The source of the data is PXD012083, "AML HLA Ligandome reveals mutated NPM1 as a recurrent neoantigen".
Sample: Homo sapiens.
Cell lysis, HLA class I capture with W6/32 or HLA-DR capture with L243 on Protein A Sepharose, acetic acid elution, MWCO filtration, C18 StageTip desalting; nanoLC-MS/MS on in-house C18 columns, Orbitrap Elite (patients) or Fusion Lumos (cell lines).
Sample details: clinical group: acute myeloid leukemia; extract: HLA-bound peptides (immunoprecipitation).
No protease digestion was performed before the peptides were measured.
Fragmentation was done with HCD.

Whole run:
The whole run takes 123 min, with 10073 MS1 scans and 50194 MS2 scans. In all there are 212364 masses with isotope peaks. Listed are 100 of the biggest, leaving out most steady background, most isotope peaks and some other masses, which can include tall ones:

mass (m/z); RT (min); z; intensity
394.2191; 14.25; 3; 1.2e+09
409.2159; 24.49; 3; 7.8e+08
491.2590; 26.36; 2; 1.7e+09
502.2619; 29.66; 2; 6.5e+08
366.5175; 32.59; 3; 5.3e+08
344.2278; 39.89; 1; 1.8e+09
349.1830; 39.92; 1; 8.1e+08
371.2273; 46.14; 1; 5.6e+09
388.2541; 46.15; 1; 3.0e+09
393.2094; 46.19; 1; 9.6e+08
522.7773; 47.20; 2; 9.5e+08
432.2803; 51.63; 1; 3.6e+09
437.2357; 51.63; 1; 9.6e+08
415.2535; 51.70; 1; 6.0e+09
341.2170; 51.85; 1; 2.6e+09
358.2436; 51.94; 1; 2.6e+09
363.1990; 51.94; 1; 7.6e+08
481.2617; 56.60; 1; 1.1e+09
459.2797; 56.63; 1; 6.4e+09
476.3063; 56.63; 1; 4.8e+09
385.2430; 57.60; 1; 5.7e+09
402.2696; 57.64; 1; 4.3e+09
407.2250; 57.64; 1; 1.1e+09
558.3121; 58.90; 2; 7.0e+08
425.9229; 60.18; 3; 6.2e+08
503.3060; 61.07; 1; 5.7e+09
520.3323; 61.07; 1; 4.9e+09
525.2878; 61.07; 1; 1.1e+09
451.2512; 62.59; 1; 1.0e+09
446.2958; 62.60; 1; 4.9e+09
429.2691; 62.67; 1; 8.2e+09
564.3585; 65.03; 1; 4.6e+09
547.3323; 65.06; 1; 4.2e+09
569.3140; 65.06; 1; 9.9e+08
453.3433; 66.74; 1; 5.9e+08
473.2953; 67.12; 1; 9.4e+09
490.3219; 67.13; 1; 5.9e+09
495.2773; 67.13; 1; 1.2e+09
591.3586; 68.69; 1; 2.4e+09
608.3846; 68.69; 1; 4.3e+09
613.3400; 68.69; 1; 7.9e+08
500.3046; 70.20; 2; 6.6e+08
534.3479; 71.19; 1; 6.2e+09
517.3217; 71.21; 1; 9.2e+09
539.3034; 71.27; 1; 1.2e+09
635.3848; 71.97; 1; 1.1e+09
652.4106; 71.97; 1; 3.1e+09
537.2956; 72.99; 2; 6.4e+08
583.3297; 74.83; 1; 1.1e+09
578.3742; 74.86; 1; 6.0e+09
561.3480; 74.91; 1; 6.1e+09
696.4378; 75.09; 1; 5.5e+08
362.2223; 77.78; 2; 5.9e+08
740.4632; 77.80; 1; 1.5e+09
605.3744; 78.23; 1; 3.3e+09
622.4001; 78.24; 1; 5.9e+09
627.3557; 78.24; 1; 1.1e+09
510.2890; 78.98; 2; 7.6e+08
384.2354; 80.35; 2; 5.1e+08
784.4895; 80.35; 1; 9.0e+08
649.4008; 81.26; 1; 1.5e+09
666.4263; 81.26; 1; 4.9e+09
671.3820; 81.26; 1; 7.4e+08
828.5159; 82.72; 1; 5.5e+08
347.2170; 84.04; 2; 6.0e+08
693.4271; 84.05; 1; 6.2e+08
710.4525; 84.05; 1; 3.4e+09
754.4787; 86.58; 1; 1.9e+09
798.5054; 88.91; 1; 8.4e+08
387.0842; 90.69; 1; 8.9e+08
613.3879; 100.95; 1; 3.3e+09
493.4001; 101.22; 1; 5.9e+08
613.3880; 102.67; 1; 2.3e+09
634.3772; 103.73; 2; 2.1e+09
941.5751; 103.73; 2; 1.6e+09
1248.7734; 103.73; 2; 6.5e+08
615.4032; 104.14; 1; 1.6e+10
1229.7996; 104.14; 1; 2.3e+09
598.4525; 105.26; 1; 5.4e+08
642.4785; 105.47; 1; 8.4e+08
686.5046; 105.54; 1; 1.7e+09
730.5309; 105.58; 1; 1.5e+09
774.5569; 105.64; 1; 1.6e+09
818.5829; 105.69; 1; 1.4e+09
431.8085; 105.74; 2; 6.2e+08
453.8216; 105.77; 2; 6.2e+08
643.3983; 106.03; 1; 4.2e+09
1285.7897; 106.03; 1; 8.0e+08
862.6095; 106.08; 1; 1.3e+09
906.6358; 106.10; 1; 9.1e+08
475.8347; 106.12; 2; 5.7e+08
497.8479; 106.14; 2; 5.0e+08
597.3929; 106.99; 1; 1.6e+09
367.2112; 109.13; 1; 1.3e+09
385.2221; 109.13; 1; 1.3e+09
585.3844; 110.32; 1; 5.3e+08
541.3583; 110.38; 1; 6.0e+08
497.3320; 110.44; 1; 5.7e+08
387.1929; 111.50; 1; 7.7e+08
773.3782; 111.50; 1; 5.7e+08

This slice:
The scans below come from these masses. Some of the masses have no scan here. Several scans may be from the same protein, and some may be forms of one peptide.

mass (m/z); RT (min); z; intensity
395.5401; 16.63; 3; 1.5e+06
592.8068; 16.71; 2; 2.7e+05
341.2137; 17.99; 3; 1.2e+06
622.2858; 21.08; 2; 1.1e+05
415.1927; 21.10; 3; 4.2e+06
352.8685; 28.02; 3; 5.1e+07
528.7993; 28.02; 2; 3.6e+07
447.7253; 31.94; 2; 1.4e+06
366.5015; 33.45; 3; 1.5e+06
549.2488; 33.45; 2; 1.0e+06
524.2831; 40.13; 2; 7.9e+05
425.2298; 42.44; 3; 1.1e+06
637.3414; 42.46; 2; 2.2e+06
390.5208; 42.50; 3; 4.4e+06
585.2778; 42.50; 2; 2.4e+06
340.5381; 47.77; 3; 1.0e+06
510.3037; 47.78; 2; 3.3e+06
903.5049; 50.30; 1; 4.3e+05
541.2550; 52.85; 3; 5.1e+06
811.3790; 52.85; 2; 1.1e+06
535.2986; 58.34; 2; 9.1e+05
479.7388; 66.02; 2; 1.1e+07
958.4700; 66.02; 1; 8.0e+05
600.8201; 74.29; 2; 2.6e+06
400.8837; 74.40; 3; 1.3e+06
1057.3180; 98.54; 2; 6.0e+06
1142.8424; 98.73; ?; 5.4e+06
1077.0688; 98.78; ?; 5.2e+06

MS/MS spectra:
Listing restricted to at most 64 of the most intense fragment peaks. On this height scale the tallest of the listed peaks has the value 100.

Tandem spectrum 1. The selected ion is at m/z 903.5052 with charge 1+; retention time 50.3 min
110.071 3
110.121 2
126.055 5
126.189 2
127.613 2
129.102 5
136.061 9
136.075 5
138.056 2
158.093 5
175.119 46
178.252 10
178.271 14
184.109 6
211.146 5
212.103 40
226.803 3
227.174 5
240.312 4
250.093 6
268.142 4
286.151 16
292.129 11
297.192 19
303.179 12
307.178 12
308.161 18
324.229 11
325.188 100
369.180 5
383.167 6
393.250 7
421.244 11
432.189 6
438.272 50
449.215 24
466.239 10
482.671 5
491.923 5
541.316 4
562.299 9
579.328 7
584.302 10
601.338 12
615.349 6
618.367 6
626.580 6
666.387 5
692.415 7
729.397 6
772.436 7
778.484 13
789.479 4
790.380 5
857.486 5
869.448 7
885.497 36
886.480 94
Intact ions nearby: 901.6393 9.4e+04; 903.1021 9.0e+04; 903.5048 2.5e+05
Possible peptides:
* NPLIYQR [85%]
Ions assigned: b3 (325.188); parent-NH3 (886.480); b4 (438.272); y1 (175.119); b2 (212.103); parent-H2O (885.497); a3 (297.192); y2 (303.179); b5 (601.338); int PLI (324.229); b4-NH3 (421.244); int YQ (292.129); y3 (466.239); b5-NH3 (584.302); y4-NH3 (562.299); y4 (579.328); y6-NH3 (772.436); y5 (692.415); a2 (184.109); int PLIYQ (615.349); b6 (729.397); imm(Y) (136.075); int PL (211.146); int LI (227.174)

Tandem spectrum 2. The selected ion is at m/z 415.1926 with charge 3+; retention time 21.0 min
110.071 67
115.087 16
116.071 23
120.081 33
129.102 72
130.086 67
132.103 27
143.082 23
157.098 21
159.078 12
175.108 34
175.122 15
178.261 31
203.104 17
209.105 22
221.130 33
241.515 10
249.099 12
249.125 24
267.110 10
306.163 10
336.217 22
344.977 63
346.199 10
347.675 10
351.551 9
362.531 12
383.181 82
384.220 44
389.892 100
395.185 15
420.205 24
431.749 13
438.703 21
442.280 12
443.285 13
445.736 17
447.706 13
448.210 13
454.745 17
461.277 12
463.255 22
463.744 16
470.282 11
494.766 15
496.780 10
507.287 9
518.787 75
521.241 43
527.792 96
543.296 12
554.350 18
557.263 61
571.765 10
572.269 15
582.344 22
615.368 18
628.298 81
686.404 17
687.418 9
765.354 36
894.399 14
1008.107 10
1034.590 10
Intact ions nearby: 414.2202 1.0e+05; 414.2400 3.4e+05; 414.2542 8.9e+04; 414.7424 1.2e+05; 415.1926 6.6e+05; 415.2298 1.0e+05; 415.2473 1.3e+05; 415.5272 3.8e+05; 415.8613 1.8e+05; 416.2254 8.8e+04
Possible peptides:
* TTFEHAHNMR [99%]
Source protein: Elongation factor 2 (EEF2, P13639)
Ions assigned: y6 2+ (383.181); y5 (628.298); imm(H) (110.071); y4 (557.263); y8 2+ (521.241); y6 (765.354); a2 (175.108); imm(F) (120.081); y3 (420.205); y7-H2O 2+ (438.703); b2 (203.104); y1 (175.122); y7 (894.399); y7 2+ iso1 (448.210); y7 2+ (447.706); y2 (306.163); y9 2+ (571.765)

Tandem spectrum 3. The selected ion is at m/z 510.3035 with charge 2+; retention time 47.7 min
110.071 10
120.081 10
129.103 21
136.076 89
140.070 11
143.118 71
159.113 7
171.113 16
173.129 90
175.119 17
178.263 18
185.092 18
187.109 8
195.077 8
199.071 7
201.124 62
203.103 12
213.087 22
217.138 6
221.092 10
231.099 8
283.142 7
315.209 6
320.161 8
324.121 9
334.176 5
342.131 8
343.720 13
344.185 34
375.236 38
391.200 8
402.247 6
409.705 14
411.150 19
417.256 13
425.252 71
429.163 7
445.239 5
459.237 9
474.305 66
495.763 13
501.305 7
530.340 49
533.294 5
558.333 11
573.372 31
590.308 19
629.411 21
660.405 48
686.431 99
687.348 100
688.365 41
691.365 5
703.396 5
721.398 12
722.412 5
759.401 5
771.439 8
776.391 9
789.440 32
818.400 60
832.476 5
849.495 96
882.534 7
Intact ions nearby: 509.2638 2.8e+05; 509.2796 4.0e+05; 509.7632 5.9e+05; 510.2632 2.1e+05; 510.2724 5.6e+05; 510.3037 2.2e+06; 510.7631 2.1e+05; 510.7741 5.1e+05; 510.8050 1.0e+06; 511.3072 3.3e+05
Possible peptides:
* GIYGVLNRK [99%]
Source protein: Elongation factor 2 (EEF2, P13639)
Ions assigned: y6 (686.431); y7 (849.495); imm(Y) (136.076); a2 (143.118); y7 2+ (425.252); y4 (530.340); y5 (629.411); y1-H2O (129.103); b2 (171.113); y3 (417.256); y6 2+ (343.720); int YGV (320.161); b4 (391.200); y5 2+ (315.209); b3 (334.176); y7-NH3 (832.476)

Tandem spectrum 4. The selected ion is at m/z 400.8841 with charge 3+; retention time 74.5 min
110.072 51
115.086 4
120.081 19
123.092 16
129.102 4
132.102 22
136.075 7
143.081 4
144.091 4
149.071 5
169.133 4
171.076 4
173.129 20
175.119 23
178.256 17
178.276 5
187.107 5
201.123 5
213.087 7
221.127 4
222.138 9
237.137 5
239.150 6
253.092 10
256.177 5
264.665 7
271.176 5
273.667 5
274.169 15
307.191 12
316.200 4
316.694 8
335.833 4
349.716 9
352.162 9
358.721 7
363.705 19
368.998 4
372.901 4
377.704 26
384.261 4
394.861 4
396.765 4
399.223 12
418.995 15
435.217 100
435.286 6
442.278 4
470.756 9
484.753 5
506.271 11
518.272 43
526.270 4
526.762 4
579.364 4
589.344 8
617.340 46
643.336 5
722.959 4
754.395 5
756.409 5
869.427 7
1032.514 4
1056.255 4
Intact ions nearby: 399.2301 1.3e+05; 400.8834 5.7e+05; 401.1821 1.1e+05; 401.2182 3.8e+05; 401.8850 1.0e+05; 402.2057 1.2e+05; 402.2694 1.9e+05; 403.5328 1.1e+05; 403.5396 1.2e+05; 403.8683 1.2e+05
Possible peptides:
* VRFDVHDVTL [99%]
Source protein: Elongation factor 2 (EEF2, P13639)
Ions assigned: b7 2+ (435.217); imm(H) (110.072); b5 (617.340); b4 (518.272); b6 2+ (377.704); y1 (132.102); int VT-CO (173.129); b2-NH3 2+ (120.081); int HD (253.092); int DVH (352.162); a5 (589.344); b7 (869.427); b2-NH3 (239.150); b8 2+ (484.753); int VH (237.137); b2 (256.177); int VT (201.123); b6 (754.395); b9-NH3 2+ (526.762); b9-H2O 2+ (526.270)

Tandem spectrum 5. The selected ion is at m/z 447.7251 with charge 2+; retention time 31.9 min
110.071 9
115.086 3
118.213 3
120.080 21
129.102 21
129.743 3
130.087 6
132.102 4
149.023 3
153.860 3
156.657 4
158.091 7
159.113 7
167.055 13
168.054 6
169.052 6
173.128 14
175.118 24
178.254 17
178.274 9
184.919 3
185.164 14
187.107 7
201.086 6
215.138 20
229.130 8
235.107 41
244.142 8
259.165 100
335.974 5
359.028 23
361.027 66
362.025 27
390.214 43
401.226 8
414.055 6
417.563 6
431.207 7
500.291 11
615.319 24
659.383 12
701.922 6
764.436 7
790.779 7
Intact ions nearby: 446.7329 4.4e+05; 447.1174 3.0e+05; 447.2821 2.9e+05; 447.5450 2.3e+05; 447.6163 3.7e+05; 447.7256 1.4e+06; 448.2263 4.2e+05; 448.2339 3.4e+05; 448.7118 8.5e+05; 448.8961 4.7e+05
Possible peptides: no peptide assigned

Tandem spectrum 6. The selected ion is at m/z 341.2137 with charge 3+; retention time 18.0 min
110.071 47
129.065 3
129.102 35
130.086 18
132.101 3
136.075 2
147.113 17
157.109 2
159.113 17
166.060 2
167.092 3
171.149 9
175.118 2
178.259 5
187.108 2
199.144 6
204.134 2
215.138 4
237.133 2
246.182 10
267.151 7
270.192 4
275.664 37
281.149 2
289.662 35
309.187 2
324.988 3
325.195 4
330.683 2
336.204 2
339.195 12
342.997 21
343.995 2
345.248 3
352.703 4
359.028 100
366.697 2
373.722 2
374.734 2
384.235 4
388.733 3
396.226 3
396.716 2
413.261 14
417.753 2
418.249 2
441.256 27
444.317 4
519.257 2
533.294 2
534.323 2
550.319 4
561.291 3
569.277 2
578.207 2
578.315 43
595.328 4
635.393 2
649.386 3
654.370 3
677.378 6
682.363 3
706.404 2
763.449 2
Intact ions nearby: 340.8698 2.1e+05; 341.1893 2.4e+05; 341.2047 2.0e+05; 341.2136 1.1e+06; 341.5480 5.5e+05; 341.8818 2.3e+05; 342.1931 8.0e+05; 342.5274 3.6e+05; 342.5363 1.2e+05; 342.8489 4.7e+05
Possible peptides:
* RLNGHVVVK [99%]
Source protein: Malectin (MLEC, Q14165)
Ions assigned: imm(H) (110.071); b5 (578.315); b5 2+ (289.662); y1-H2O (129.102); b4 (441.256); y1-NH3 (130.086); y1 (147.113); a4 (413.261); b6 2+ (339.195); y2 (246.182); int VV-CO (171.149); b6 (677.378); int VV (199.144); y4 (444.317); b3 (384.235); a5 (550.319); b2 (270.192); y3 (345.248); a6 (649.386); b5-NH3 (561.291); b7 2+ (388.733); b5-NH3 2+ (281.149); int HV (237.133); b6-NH3 2+ (330.683); int HVV (336.204)

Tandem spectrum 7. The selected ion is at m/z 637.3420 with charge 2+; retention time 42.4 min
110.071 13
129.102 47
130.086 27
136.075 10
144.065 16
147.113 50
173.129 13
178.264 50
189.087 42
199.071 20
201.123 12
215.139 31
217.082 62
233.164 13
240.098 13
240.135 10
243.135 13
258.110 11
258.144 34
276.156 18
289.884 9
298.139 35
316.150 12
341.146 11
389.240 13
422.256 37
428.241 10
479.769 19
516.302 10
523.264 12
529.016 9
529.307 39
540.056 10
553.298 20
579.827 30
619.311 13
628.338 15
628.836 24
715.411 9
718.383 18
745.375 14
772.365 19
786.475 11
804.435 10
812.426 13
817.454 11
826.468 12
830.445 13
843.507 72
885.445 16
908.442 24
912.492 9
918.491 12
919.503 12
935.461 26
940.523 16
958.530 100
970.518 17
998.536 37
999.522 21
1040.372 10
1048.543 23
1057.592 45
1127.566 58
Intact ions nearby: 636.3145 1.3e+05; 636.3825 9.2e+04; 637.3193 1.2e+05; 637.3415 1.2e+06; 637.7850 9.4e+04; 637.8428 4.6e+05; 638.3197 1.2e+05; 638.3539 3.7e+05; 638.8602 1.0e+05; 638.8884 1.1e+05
Possible peptides:
* DTVDGQRILEK [99%]
Source protein: GRIP1-associated protein 1 (GRIPAP1, Q4V328)
Ions assigned: y8 (958.530); y7 (843.507); b2 (217.082); b10 (1127.566); y1 (147.113); y1-H2O (129.102); y9 (1057.592); a2 (189.087); y9 2+ (529.307); y7 2+ (422.256); b9 (998.536); b3-H2O (298.139); y2-H2O (258.144); int LE-CO (215.139); y10 2+ (579.827); y1-NH3 (130.086); parent-NH3 2+ (628.836); b2-H2O (199.071); b7 (772.365); y8 2+ (479.769); y2 (276.156); b8 (885.445); y8-H2O (940.523); parent-H2O 2+ (628.338); y3 (389.240); int LE (243.135); int TV-CO (173.129); int TV (201.123); y7-NH3 (826.468); b3 (316.150); y6 (786.475)

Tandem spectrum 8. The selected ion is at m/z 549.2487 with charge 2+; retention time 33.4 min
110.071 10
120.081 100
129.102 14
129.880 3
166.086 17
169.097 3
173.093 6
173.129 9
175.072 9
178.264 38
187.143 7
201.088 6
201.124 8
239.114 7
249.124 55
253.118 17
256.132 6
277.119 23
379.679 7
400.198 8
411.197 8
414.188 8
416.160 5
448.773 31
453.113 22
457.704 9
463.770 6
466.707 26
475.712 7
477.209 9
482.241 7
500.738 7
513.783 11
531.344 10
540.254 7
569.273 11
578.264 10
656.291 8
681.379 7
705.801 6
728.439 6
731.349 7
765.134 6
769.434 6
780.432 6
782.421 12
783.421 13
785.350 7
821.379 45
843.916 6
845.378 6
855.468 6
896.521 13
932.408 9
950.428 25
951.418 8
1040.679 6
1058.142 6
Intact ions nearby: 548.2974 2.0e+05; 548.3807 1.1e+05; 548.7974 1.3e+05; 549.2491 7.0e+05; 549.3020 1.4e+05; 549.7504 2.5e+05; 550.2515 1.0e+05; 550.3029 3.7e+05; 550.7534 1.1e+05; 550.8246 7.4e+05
Possible peptides:
* FEDKTHSSF [99%]
Source protein: Lysosomal-trafficking regulator (LYST, Q99698)
Ions assigned: imm(F) (120.081); a2 (249.124); y7 (821.379); b8 2+ (466.707); y8 (950.428); b2 (277.119); y1 (166.086); y2 (253.118); imm(H) (110.071); y5 (578.264); b8-H2O 2+ (457.704); int SS (175.072); y4 (477.209); b8 (932.408); y7 2+ (411.197); b7-H2O 2+ (414.188); b6 2+ (379.679); y8 2+ (475.712); parent-H2O 2+ (540.254); int TH (239.114); b7 (845.378)

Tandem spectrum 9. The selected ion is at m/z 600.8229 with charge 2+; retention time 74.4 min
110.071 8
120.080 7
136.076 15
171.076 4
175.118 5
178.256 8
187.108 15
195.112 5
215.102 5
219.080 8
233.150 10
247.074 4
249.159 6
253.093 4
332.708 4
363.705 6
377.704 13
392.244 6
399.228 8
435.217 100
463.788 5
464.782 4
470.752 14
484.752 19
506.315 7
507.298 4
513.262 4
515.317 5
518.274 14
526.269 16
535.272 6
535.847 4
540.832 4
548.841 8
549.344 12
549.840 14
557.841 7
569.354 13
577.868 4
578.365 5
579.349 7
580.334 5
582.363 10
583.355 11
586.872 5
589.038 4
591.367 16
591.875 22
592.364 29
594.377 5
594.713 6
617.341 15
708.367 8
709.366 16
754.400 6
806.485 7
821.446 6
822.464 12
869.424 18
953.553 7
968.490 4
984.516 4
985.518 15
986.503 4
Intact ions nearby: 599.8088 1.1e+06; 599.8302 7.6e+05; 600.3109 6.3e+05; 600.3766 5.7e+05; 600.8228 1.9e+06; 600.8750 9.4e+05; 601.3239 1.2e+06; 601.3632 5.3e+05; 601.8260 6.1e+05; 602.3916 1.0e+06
The same neutral mass as scan 4, at another charge and at about the same time. Shared peaks include scan 4's b4, b5, b6, b6 2+, b7, b7 2+ and b8 2+.
Possible peptides:
* VRFDVHDVTL [98%]
Source protein: Elongation factor 2 (EEF2, P13639)
Ions assigned: b7 2+ (435.217); b8 2+ (484.752); b7 (869.424); b9-H2O 2+ (526.269); b5 (617.341); b4 (518.274); b6 2+ (377.704); y2 (233.150); imm(H) (110.071); imm(F) (120.080); b6 (754.400); b9 2+ (535.272); b8 (968.490)

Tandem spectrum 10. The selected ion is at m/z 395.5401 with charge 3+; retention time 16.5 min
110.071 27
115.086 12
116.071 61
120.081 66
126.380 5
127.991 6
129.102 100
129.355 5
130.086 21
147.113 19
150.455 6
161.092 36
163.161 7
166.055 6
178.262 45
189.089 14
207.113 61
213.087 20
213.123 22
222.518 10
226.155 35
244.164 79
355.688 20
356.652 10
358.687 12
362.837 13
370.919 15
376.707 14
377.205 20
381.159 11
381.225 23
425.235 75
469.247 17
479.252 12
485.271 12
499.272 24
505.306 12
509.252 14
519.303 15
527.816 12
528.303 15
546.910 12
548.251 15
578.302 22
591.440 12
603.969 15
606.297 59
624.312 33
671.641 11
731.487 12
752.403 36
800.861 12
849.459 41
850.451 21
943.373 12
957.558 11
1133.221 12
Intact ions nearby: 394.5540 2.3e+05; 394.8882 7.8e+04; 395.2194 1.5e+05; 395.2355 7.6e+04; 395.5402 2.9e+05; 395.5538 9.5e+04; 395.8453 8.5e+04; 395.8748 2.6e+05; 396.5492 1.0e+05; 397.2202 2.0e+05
Possible peptides:
* TSFPKQDHPK [99%]
Source protein: Lysosomal-trafficking regulator (LYST, Q99698)
Ions assigned: y1-H2O (129.102); y2 (244.164); y7 2+ (425.235); imm(F) (120.081); y5-H2O (606.297); y7 (849.459); a2 (161.092); y6 (752.403); y2-H2O (226.155); y5 (624.312); imm(H) (110.071); y3 (381.225); y1-NH3 (130.086); y1 (147.113); b2 (189.089); y6 2+ (376.707)

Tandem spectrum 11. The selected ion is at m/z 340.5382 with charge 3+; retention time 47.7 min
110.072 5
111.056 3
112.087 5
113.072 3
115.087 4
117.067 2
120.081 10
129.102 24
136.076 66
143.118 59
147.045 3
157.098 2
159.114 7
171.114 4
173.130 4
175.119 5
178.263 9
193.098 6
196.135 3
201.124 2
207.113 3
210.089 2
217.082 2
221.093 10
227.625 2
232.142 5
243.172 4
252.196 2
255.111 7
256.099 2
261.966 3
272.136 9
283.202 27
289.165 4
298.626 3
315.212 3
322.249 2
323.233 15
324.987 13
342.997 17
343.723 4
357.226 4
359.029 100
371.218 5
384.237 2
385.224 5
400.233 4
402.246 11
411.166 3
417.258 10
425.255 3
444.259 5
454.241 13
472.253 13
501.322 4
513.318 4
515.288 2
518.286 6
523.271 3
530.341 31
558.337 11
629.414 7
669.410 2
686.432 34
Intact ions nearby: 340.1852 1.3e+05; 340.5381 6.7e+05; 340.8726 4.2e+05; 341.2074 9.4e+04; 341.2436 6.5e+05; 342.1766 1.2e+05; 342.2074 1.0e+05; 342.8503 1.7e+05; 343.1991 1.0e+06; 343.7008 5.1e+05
The same neutral mass as scan 3, at another charge and at about the same time. The peaks in common include scan 3's b2, y3, y4, y5, y5 2+, y6, y6 2+ and y7 2+.
Possible peptides:
* GIYGVLNRK [99%]
Source protein: Elongation factor 2 (EEF2, P13639)
Ions assigned: imm(Y) (136.076); a2 (143.118); y6 (686.432); y4 (530.341); y1-H2O (129.102); b5-H2O (472.253); y3 (417.258); y5 (629.414); imm(R-NH3) (112.087); y3-NH3 (400.233); y4-NH3 (513.318); b2 (171.114); y6 2+ (343.723); y7 2+ (425.255); y5 2+ (315.212); int LNR (384.237); y6-NH3 (669.410)

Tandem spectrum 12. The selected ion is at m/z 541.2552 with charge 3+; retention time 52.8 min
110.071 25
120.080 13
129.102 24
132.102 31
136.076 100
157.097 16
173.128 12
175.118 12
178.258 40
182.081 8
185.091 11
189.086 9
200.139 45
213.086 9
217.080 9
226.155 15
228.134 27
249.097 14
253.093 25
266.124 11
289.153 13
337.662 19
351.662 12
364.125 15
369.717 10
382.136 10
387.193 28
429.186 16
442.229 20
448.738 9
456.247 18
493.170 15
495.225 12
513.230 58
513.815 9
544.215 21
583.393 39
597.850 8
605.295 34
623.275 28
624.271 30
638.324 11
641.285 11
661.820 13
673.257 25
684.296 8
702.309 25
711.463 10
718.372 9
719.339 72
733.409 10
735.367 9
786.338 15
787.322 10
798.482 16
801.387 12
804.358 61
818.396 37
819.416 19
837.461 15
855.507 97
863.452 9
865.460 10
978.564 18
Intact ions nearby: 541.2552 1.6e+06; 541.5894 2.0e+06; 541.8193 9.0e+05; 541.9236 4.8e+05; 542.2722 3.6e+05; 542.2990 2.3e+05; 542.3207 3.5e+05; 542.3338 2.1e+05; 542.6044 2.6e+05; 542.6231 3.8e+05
Possible peptides:
* SPKEYNVYQHDEL [99%]
Source protein: Peptidyl-prolyl cis-trans isomerase FKBP7 (FKBP7, Q9Y680)
Ions assigned: imm(Y) (136.076); b6 (719.339); y6 (804.358); y4 (513.230); b7 (818.396); b5 (605.295); y1 (132.102); y5-NH3 (624.271); y5-H2O (623.275); b6-NH3 (702.309); imm(H) (110.071); int HD (253.093); int YQHD (544.215); b4 (442.229); b3 2+ (157.097); int YQH (429.186); y6-H2O (786.338); int PK (226.155); int HDE-H2O (364.125); b7-NH3 (801.387); y4-H2O (495.225); b6-NH3 2+ (351.662); y5 (641.285); int QH (266.124); b2 (185.091); int HDE (382.136); y6-NH3 (787.322)

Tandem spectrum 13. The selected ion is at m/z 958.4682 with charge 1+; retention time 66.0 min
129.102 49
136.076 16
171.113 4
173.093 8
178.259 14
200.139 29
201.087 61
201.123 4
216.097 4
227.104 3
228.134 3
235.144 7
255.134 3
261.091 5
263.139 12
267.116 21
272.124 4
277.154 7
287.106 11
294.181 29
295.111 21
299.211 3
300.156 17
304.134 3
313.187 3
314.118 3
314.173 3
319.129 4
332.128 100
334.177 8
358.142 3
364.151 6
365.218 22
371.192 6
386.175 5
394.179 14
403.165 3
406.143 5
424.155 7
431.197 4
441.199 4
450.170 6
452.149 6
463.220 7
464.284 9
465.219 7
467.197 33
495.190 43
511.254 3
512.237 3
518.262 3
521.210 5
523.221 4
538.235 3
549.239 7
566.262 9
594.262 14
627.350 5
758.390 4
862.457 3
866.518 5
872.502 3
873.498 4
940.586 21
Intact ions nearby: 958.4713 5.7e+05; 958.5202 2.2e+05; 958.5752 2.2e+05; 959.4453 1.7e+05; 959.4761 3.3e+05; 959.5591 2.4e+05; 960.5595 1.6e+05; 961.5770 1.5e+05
Possible peptides:
* AEMYVAKF [99%]
Source protein: Elongation factor 2 (EEF2, P13639)
Ions assigned: b3 (332.128); b2 (201.087); b4 (495.190); a4 (467.197); int AK (200.139); y2 (294.181); y3 (365.218); int MY (295.111); int MY-CO (267.116); imm(Y) (136.076); int MYV (394.179); b5 (594.262); int YV (263.139); a5 (566.262); y4 (464.284); a2 (173.093); int YVA (334.177); int EMY (424.155); int YV-CO (235.144); int MYVA (465.219); y5 (627.350); int EM (261.091); int EMY-H2O (406.143); int EMYV (523.221); int VA (171.113); y6 (758.390); a3 (304.134)

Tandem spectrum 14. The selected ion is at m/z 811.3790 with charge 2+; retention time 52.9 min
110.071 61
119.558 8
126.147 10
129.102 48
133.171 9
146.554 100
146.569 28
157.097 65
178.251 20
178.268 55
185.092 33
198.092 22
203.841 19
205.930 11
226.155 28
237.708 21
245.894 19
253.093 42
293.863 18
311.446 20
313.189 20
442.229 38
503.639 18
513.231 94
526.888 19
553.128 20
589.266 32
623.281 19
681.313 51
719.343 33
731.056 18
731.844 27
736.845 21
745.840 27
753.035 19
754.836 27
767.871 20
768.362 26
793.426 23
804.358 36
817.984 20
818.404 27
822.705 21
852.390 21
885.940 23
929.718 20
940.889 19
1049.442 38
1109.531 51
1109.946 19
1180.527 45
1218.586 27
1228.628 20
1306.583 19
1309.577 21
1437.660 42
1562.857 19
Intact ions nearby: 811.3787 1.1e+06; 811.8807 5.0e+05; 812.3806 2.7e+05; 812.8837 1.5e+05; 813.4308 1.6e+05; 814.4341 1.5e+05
Same neutral mass as scan 12, at another charge and at about the same time. Recurring here: scan 12's b2, b4, b6, b7, y4 and y6.
Possible peptides:
* SPKEYNVYQHDEL [99%]
Source protein: Peptidyl-prolyl cis-trans isomerase FKBP7 (FKBP7, Q9Y680)
Ions assigned: y4 (513.231); a2 (157.097); imm(H) (110.071); b11 2+ (681.313); b9 (1109.531); y9 (1180.527); y11 (1437.660); int HD (253.093); b4 (442.229); y6 (804.358); b6 (719.343); b2 (185.092); int PK (226.155); b12 2+ (745.840); b7 (818.404); y10 (1309.577); y12 2+ (767.871); b3 (313.189); y5-H2O (623.281)

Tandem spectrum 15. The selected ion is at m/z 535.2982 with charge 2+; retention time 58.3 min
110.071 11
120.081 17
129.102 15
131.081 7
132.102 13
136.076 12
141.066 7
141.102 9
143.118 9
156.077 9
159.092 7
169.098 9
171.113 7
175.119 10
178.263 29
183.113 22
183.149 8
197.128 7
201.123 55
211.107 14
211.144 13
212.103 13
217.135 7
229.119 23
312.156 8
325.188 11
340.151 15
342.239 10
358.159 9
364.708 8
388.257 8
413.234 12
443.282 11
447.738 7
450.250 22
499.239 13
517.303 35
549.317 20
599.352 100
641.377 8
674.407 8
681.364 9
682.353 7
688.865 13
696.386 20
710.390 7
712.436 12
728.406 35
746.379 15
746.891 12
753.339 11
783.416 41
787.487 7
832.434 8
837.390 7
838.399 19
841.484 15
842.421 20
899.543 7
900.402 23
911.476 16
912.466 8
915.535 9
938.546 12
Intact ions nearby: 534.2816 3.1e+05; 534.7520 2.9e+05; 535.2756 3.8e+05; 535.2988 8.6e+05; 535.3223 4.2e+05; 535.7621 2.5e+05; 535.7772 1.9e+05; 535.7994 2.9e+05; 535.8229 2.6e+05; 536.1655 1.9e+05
Possible peptides:
* EVEIPNIQK [98%]
Source protein: Rho GTPase-activating protein 17 (ARHGAP17, Q68EM7) (or a close relative)
Ions assigned: y5 (599.352); a2 (201.123); b2 (229.119); y7 (841.484); b3-H2O (340.151); y1-H2O (129.102); b2-H2O (211.107); y6 (712.436); int IPN (325.188); b3 (358.159); y3 (388.257); b6 (682.353)

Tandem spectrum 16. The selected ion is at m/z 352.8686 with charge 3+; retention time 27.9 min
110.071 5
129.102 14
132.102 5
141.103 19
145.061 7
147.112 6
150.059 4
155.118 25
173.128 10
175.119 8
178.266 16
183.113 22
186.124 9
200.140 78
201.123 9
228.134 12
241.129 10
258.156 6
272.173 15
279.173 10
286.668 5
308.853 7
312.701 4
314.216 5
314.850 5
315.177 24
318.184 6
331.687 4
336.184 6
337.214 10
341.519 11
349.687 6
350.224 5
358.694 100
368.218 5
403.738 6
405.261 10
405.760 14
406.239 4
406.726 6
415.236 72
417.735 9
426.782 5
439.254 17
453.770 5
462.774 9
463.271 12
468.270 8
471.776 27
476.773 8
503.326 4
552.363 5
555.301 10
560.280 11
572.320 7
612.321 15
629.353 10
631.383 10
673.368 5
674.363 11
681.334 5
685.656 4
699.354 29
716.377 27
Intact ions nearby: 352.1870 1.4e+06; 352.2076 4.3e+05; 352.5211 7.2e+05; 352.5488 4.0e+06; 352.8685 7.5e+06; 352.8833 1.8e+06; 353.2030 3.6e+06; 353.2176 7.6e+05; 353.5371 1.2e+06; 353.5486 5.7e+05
Possible peptides:
* NIISGSGRPR [99%]
Source protein: HIRA-interacting protein 3 (HIRIP3, Q9BW71)
Ions assigned: y7 2+ (358.694); a2 (200.140); y8 2+ (415.236); y7-NH3 (699.354); y9 2+ (471.776); y7 (716.377); y6 2+ (315.177); int IS-H2O (183.113); y2 (272.173); y6-NH3 (612.321); b2 (228.134); y9-NH3 2+ (463.271); y6 (629.353); y5-NH3 (555.301); int IS-CO (173.128); y9-H2O 2+ (462.774); int IS (201.123); y1 (175.119); y4-NH3 (468.270); int SG (145.061); y5 (572.320); y8-NH3 2+ (406.726); y7-H2O 2+ (349.687); y5 2+ (286.668)

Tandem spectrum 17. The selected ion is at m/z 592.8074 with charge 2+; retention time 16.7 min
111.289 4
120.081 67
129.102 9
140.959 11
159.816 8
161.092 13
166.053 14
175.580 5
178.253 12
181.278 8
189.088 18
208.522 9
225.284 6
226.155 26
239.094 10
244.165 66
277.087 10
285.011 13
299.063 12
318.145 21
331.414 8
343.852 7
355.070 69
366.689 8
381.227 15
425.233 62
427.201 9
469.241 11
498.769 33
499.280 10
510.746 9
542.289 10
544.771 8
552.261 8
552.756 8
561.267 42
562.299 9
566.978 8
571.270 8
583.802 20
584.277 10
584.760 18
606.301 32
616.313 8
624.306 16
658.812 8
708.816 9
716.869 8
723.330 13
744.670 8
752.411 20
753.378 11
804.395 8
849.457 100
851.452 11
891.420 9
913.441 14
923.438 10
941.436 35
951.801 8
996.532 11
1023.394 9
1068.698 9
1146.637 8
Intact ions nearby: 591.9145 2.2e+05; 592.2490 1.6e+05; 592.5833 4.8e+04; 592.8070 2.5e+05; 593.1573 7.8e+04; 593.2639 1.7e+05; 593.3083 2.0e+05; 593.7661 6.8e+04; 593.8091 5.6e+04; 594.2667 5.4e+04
The same neutral mass as scan 10, at another charge and at about the same time. Shared peaks include that scan's b2, y2, y3, y5, y6, y7 and y7 2+.
Possible peptides:
* TSFPKQDHPK [99%]
Source protein: Lysosomal-trafficking regulator (LYST, Q99698)
Ions assigned: y7 (849.457); imm(F) (120.081); y2 (244.165); y7 2+ (425.233); b8 (941.436); y8 2+ (498.769); y5-H2O (606.301); y2-H2O (226.155); b3-H2O (318.145); parent-H2O 2+ (583.802); y6 (752.411); b2 (189.088); y5 (624.306); y3 (381.227); a2 (161.092); int PKQD (469.241); y8 (996.532); y9 2+ (542.289); b8-H2O (923.438); y1-H2O (129.102); b9-H2O 2+ (510.746); b7 (804.395)

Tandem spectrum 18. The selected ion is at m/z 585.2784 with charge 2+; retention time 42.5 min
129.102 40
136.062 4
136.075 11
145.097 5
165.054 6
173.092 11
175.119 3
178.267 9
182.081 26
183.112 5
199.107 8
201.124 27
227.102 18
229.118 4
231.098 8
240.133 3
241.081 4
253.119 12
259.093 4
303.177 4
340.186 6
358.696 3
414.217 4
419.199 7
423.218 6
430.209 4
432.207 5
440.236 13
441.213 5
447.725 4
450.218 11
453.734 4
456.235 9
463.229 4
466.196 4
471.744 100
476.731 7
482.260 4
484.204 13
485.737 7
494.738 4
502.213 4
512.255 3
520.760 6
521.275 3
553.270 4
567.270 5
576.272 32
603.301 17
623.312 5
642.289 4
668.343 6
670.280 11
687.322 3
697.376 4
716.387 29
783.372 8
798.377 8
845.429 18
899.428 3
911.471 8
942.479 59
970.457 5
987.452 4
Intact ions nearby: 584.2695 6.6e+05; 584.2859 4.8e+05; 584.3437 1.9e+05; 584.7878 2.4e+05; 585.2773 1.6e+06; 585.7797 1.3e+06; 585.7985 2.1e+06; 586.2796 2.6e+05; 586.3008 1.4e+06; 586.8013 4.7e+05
Possible peptides:
* EEKDWKTAY [99%]
Source protein: 26S proteasome non-ATPase regulatory subunit 11 (PSMD11, O00231)
Ions assigned: parent-H2O 2+ (576.272); y1 (182.081); b4-H2O (484.204); y2 (253.119); b5-H2O (670.280); b7-H2O 2+ (450.218); imm(Y) (136.075); y7 2+ (456.235); a2 (231.098); y6 (783.372); y7 (911.471); b6-H2O (798.377); b8-H2O 2+ (485.737); y8 2+ (520.760); y5 (668.343); b8-H2O (970.457); b2-H2O (241.081); b8 2+ (494.738); int KDW (430.209); y4 (482.260); y7-NH3 2+ (447.725); b2 (259.093); b4 (502.213); b7-H2O (899.428)

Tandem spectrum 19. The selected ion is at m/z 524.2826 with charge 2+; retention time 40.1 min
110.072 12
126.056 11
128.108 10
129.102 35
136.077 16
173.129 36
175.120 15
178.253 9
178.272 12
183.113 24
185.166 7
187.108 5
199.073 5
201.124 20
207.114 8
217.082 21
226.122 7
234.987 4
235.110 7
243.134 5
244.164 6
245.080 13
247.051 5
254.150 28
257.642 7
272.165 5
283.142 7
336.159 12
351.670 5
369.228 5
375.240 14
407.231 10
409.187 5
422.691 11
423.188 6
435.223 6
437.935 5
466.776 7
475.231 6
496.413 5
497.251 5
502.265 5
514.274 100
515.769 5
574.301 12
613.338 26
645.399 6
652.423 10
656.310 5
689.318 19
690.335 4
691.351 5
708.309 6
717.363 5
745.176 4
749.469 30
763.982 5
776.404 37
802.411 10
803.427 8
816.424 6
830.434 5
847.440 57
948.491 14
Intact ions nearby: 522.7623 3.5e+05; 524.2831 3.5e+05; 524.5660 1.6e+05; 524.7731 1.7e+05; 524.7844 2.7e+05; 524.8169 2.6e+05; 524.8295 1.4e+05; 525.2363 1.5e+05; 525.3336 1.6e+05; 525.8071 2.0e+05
Possible peptides:
* VTAYVPNAGR [99%]
Source protein: DNA repair nuclease/redox regulator APEX1 (APEX1, P27695)
Ions assigned: y5 (514.274); y8 (847.440); y7 (776.404); a2 (173.129); b3-H2O (254.150); y6 (613.338); b2-H2O (183.113); b2 (201.124); imm(Y) (136.077); y1 (175.120); y9 (948.491); int TAY (336.159); a4 (407.231); int AY-CO (207.114); y5 2+ (257.642); int PNA (283.142); int AY (235.110); b8 (816.424); a3 (244.164); b4 (435.223); b3 (272.165); y5-NH3 (497.251); parent-NH3 2+ (515.769)

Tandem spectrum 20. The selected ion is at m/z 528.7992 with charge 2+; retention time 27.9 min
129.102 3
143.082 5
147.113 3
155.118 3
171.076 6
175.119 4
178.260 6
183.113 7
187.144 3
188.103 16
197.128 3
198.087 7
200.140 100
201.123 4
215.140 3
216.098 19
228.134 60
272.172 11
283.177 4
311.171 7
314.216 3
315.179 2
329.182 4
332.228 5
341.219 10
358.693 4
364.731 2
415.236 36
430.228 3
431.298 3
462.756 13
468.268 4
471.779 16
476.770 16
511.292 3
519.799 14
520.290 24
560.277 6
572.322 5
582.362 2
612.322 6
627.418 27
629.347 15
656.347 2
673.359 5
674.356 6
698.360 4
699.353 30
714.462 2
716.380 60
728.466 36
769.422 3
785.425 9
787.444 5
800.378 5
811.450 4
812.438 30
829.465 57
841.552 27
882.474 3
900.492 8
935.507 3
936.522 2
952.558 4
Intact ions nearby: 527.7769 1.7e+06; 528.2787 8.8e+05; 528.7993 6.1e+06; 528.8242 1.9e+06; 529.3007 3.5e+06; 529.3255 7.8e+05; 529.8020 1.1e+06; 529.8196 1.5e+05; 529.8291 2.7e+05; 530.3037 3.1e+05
Same neutral mass as scan 16, in a different charge state and at about the same time. The peaks in common include scan 16's y2, y5, y6, y6 2+, y7, y7 2+, y8 2+ and y9 2+.
Possible peptides:
* NIISGSGRPR [99%]
Source protein: HIRA-interacting protein 3 (HIRIP3, Q9BW71)
Ions assigned: a2 (200.140); b2 (228.134); y7 (716.380); y8 (829.465); y8 2+ (415.236); y7-NH3 (699.353); y8-NH3 (812.438); parent-NH3 2+ (520.290); y9 2+ (471.779); y6 (629.347); parent-H2O 2+ (519.799); y2 (272.172); b3 (341.219); b8 (785.425); int IS-H2O (183.113); y6-NH3 (612.322); y5 (572.322); y7 2+ (358.693); int IS (201.123); y1 (175.119); y8-H2O (811.450); y4-NH3 (468.268); b9 (882.474); y6 2+ (315.179)

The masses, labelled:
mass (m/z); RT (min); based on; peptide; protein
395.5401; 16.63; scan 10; TSFPKQDHPK; LYST
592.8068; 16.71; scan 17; TSFPKQDHPK; LYST
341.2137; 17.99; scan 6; RLNGHVVVK; MLEC
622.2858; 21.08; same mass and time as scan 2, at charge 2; TTFEHAHNMR; EEF2
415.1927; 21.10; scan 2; TTFEHAHNMR; EEF2
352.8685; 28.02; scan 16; NIISGSGRPR; HIRIP3
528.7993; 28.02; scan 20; NIISGSGRPR; HIRIP3
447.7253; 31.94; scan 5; not assigned; -
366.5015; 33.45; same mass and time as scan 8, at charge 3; FEDKTHSSF; LYST
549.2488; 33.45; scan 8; FEDKTHSSF; LYST
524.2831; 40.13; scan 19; VTAYVPNAGR; APEX1
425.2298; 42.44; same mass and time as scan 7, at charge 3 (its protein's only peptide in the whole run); DTVDGQRILEK; GRIPAP1 (rests on one peptide)
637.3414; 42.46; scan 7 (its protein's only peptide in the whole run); DTVDGQRILEK; GRIPAP1 (rests on one peptide)
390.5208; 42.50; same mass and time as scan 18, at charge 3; EEKDWKTAY; PSMD11
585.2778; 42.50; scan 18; EEKDWKTAY; PSMD11
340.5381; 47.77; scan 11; GIYGVLNRK; EEF2
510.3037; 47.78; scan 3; GIYGVLNRK; EEF2
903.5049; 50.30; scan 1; NPLIYQR; -
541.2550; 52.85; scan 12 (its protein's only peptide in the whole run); SPKEYNVYQHDEL; FKBP7 (rests on one peptide)
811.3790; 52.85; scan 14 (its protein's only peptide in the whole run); SPKEYNVYQHDEL; FKBP7 (rests on one peptide)
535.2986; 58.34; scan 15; EVEIPNIQK; ARHGAP17 (or a close relative)
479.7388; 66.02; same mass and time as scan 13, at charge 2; AEMYVAKF; EEF2
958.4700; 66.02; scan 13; AEMYVAKF; EEF2
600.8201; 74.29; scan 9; VRFDVHDVTL; EEF2
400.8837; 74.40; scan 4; VRFDVHDVTL; EEF2
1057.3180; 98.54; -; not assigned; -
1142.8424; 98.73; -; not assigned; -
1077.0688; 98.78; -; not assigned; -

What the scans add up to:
- Scans 2, 3, 4, 9, 11 and 13: 4 peptides of Elongation factor 2 (EEF2, P13639). These scans cover residues 229-236, 486-495, 700-709 and 758-766 of its 858 residues.
- Scans 8, 10 and 17: 2 peptides of Lysosomal-trafficking regulator (LYST, Q99698). These scans cover residues 193-202 and 2993-3001 of its 3801 residues.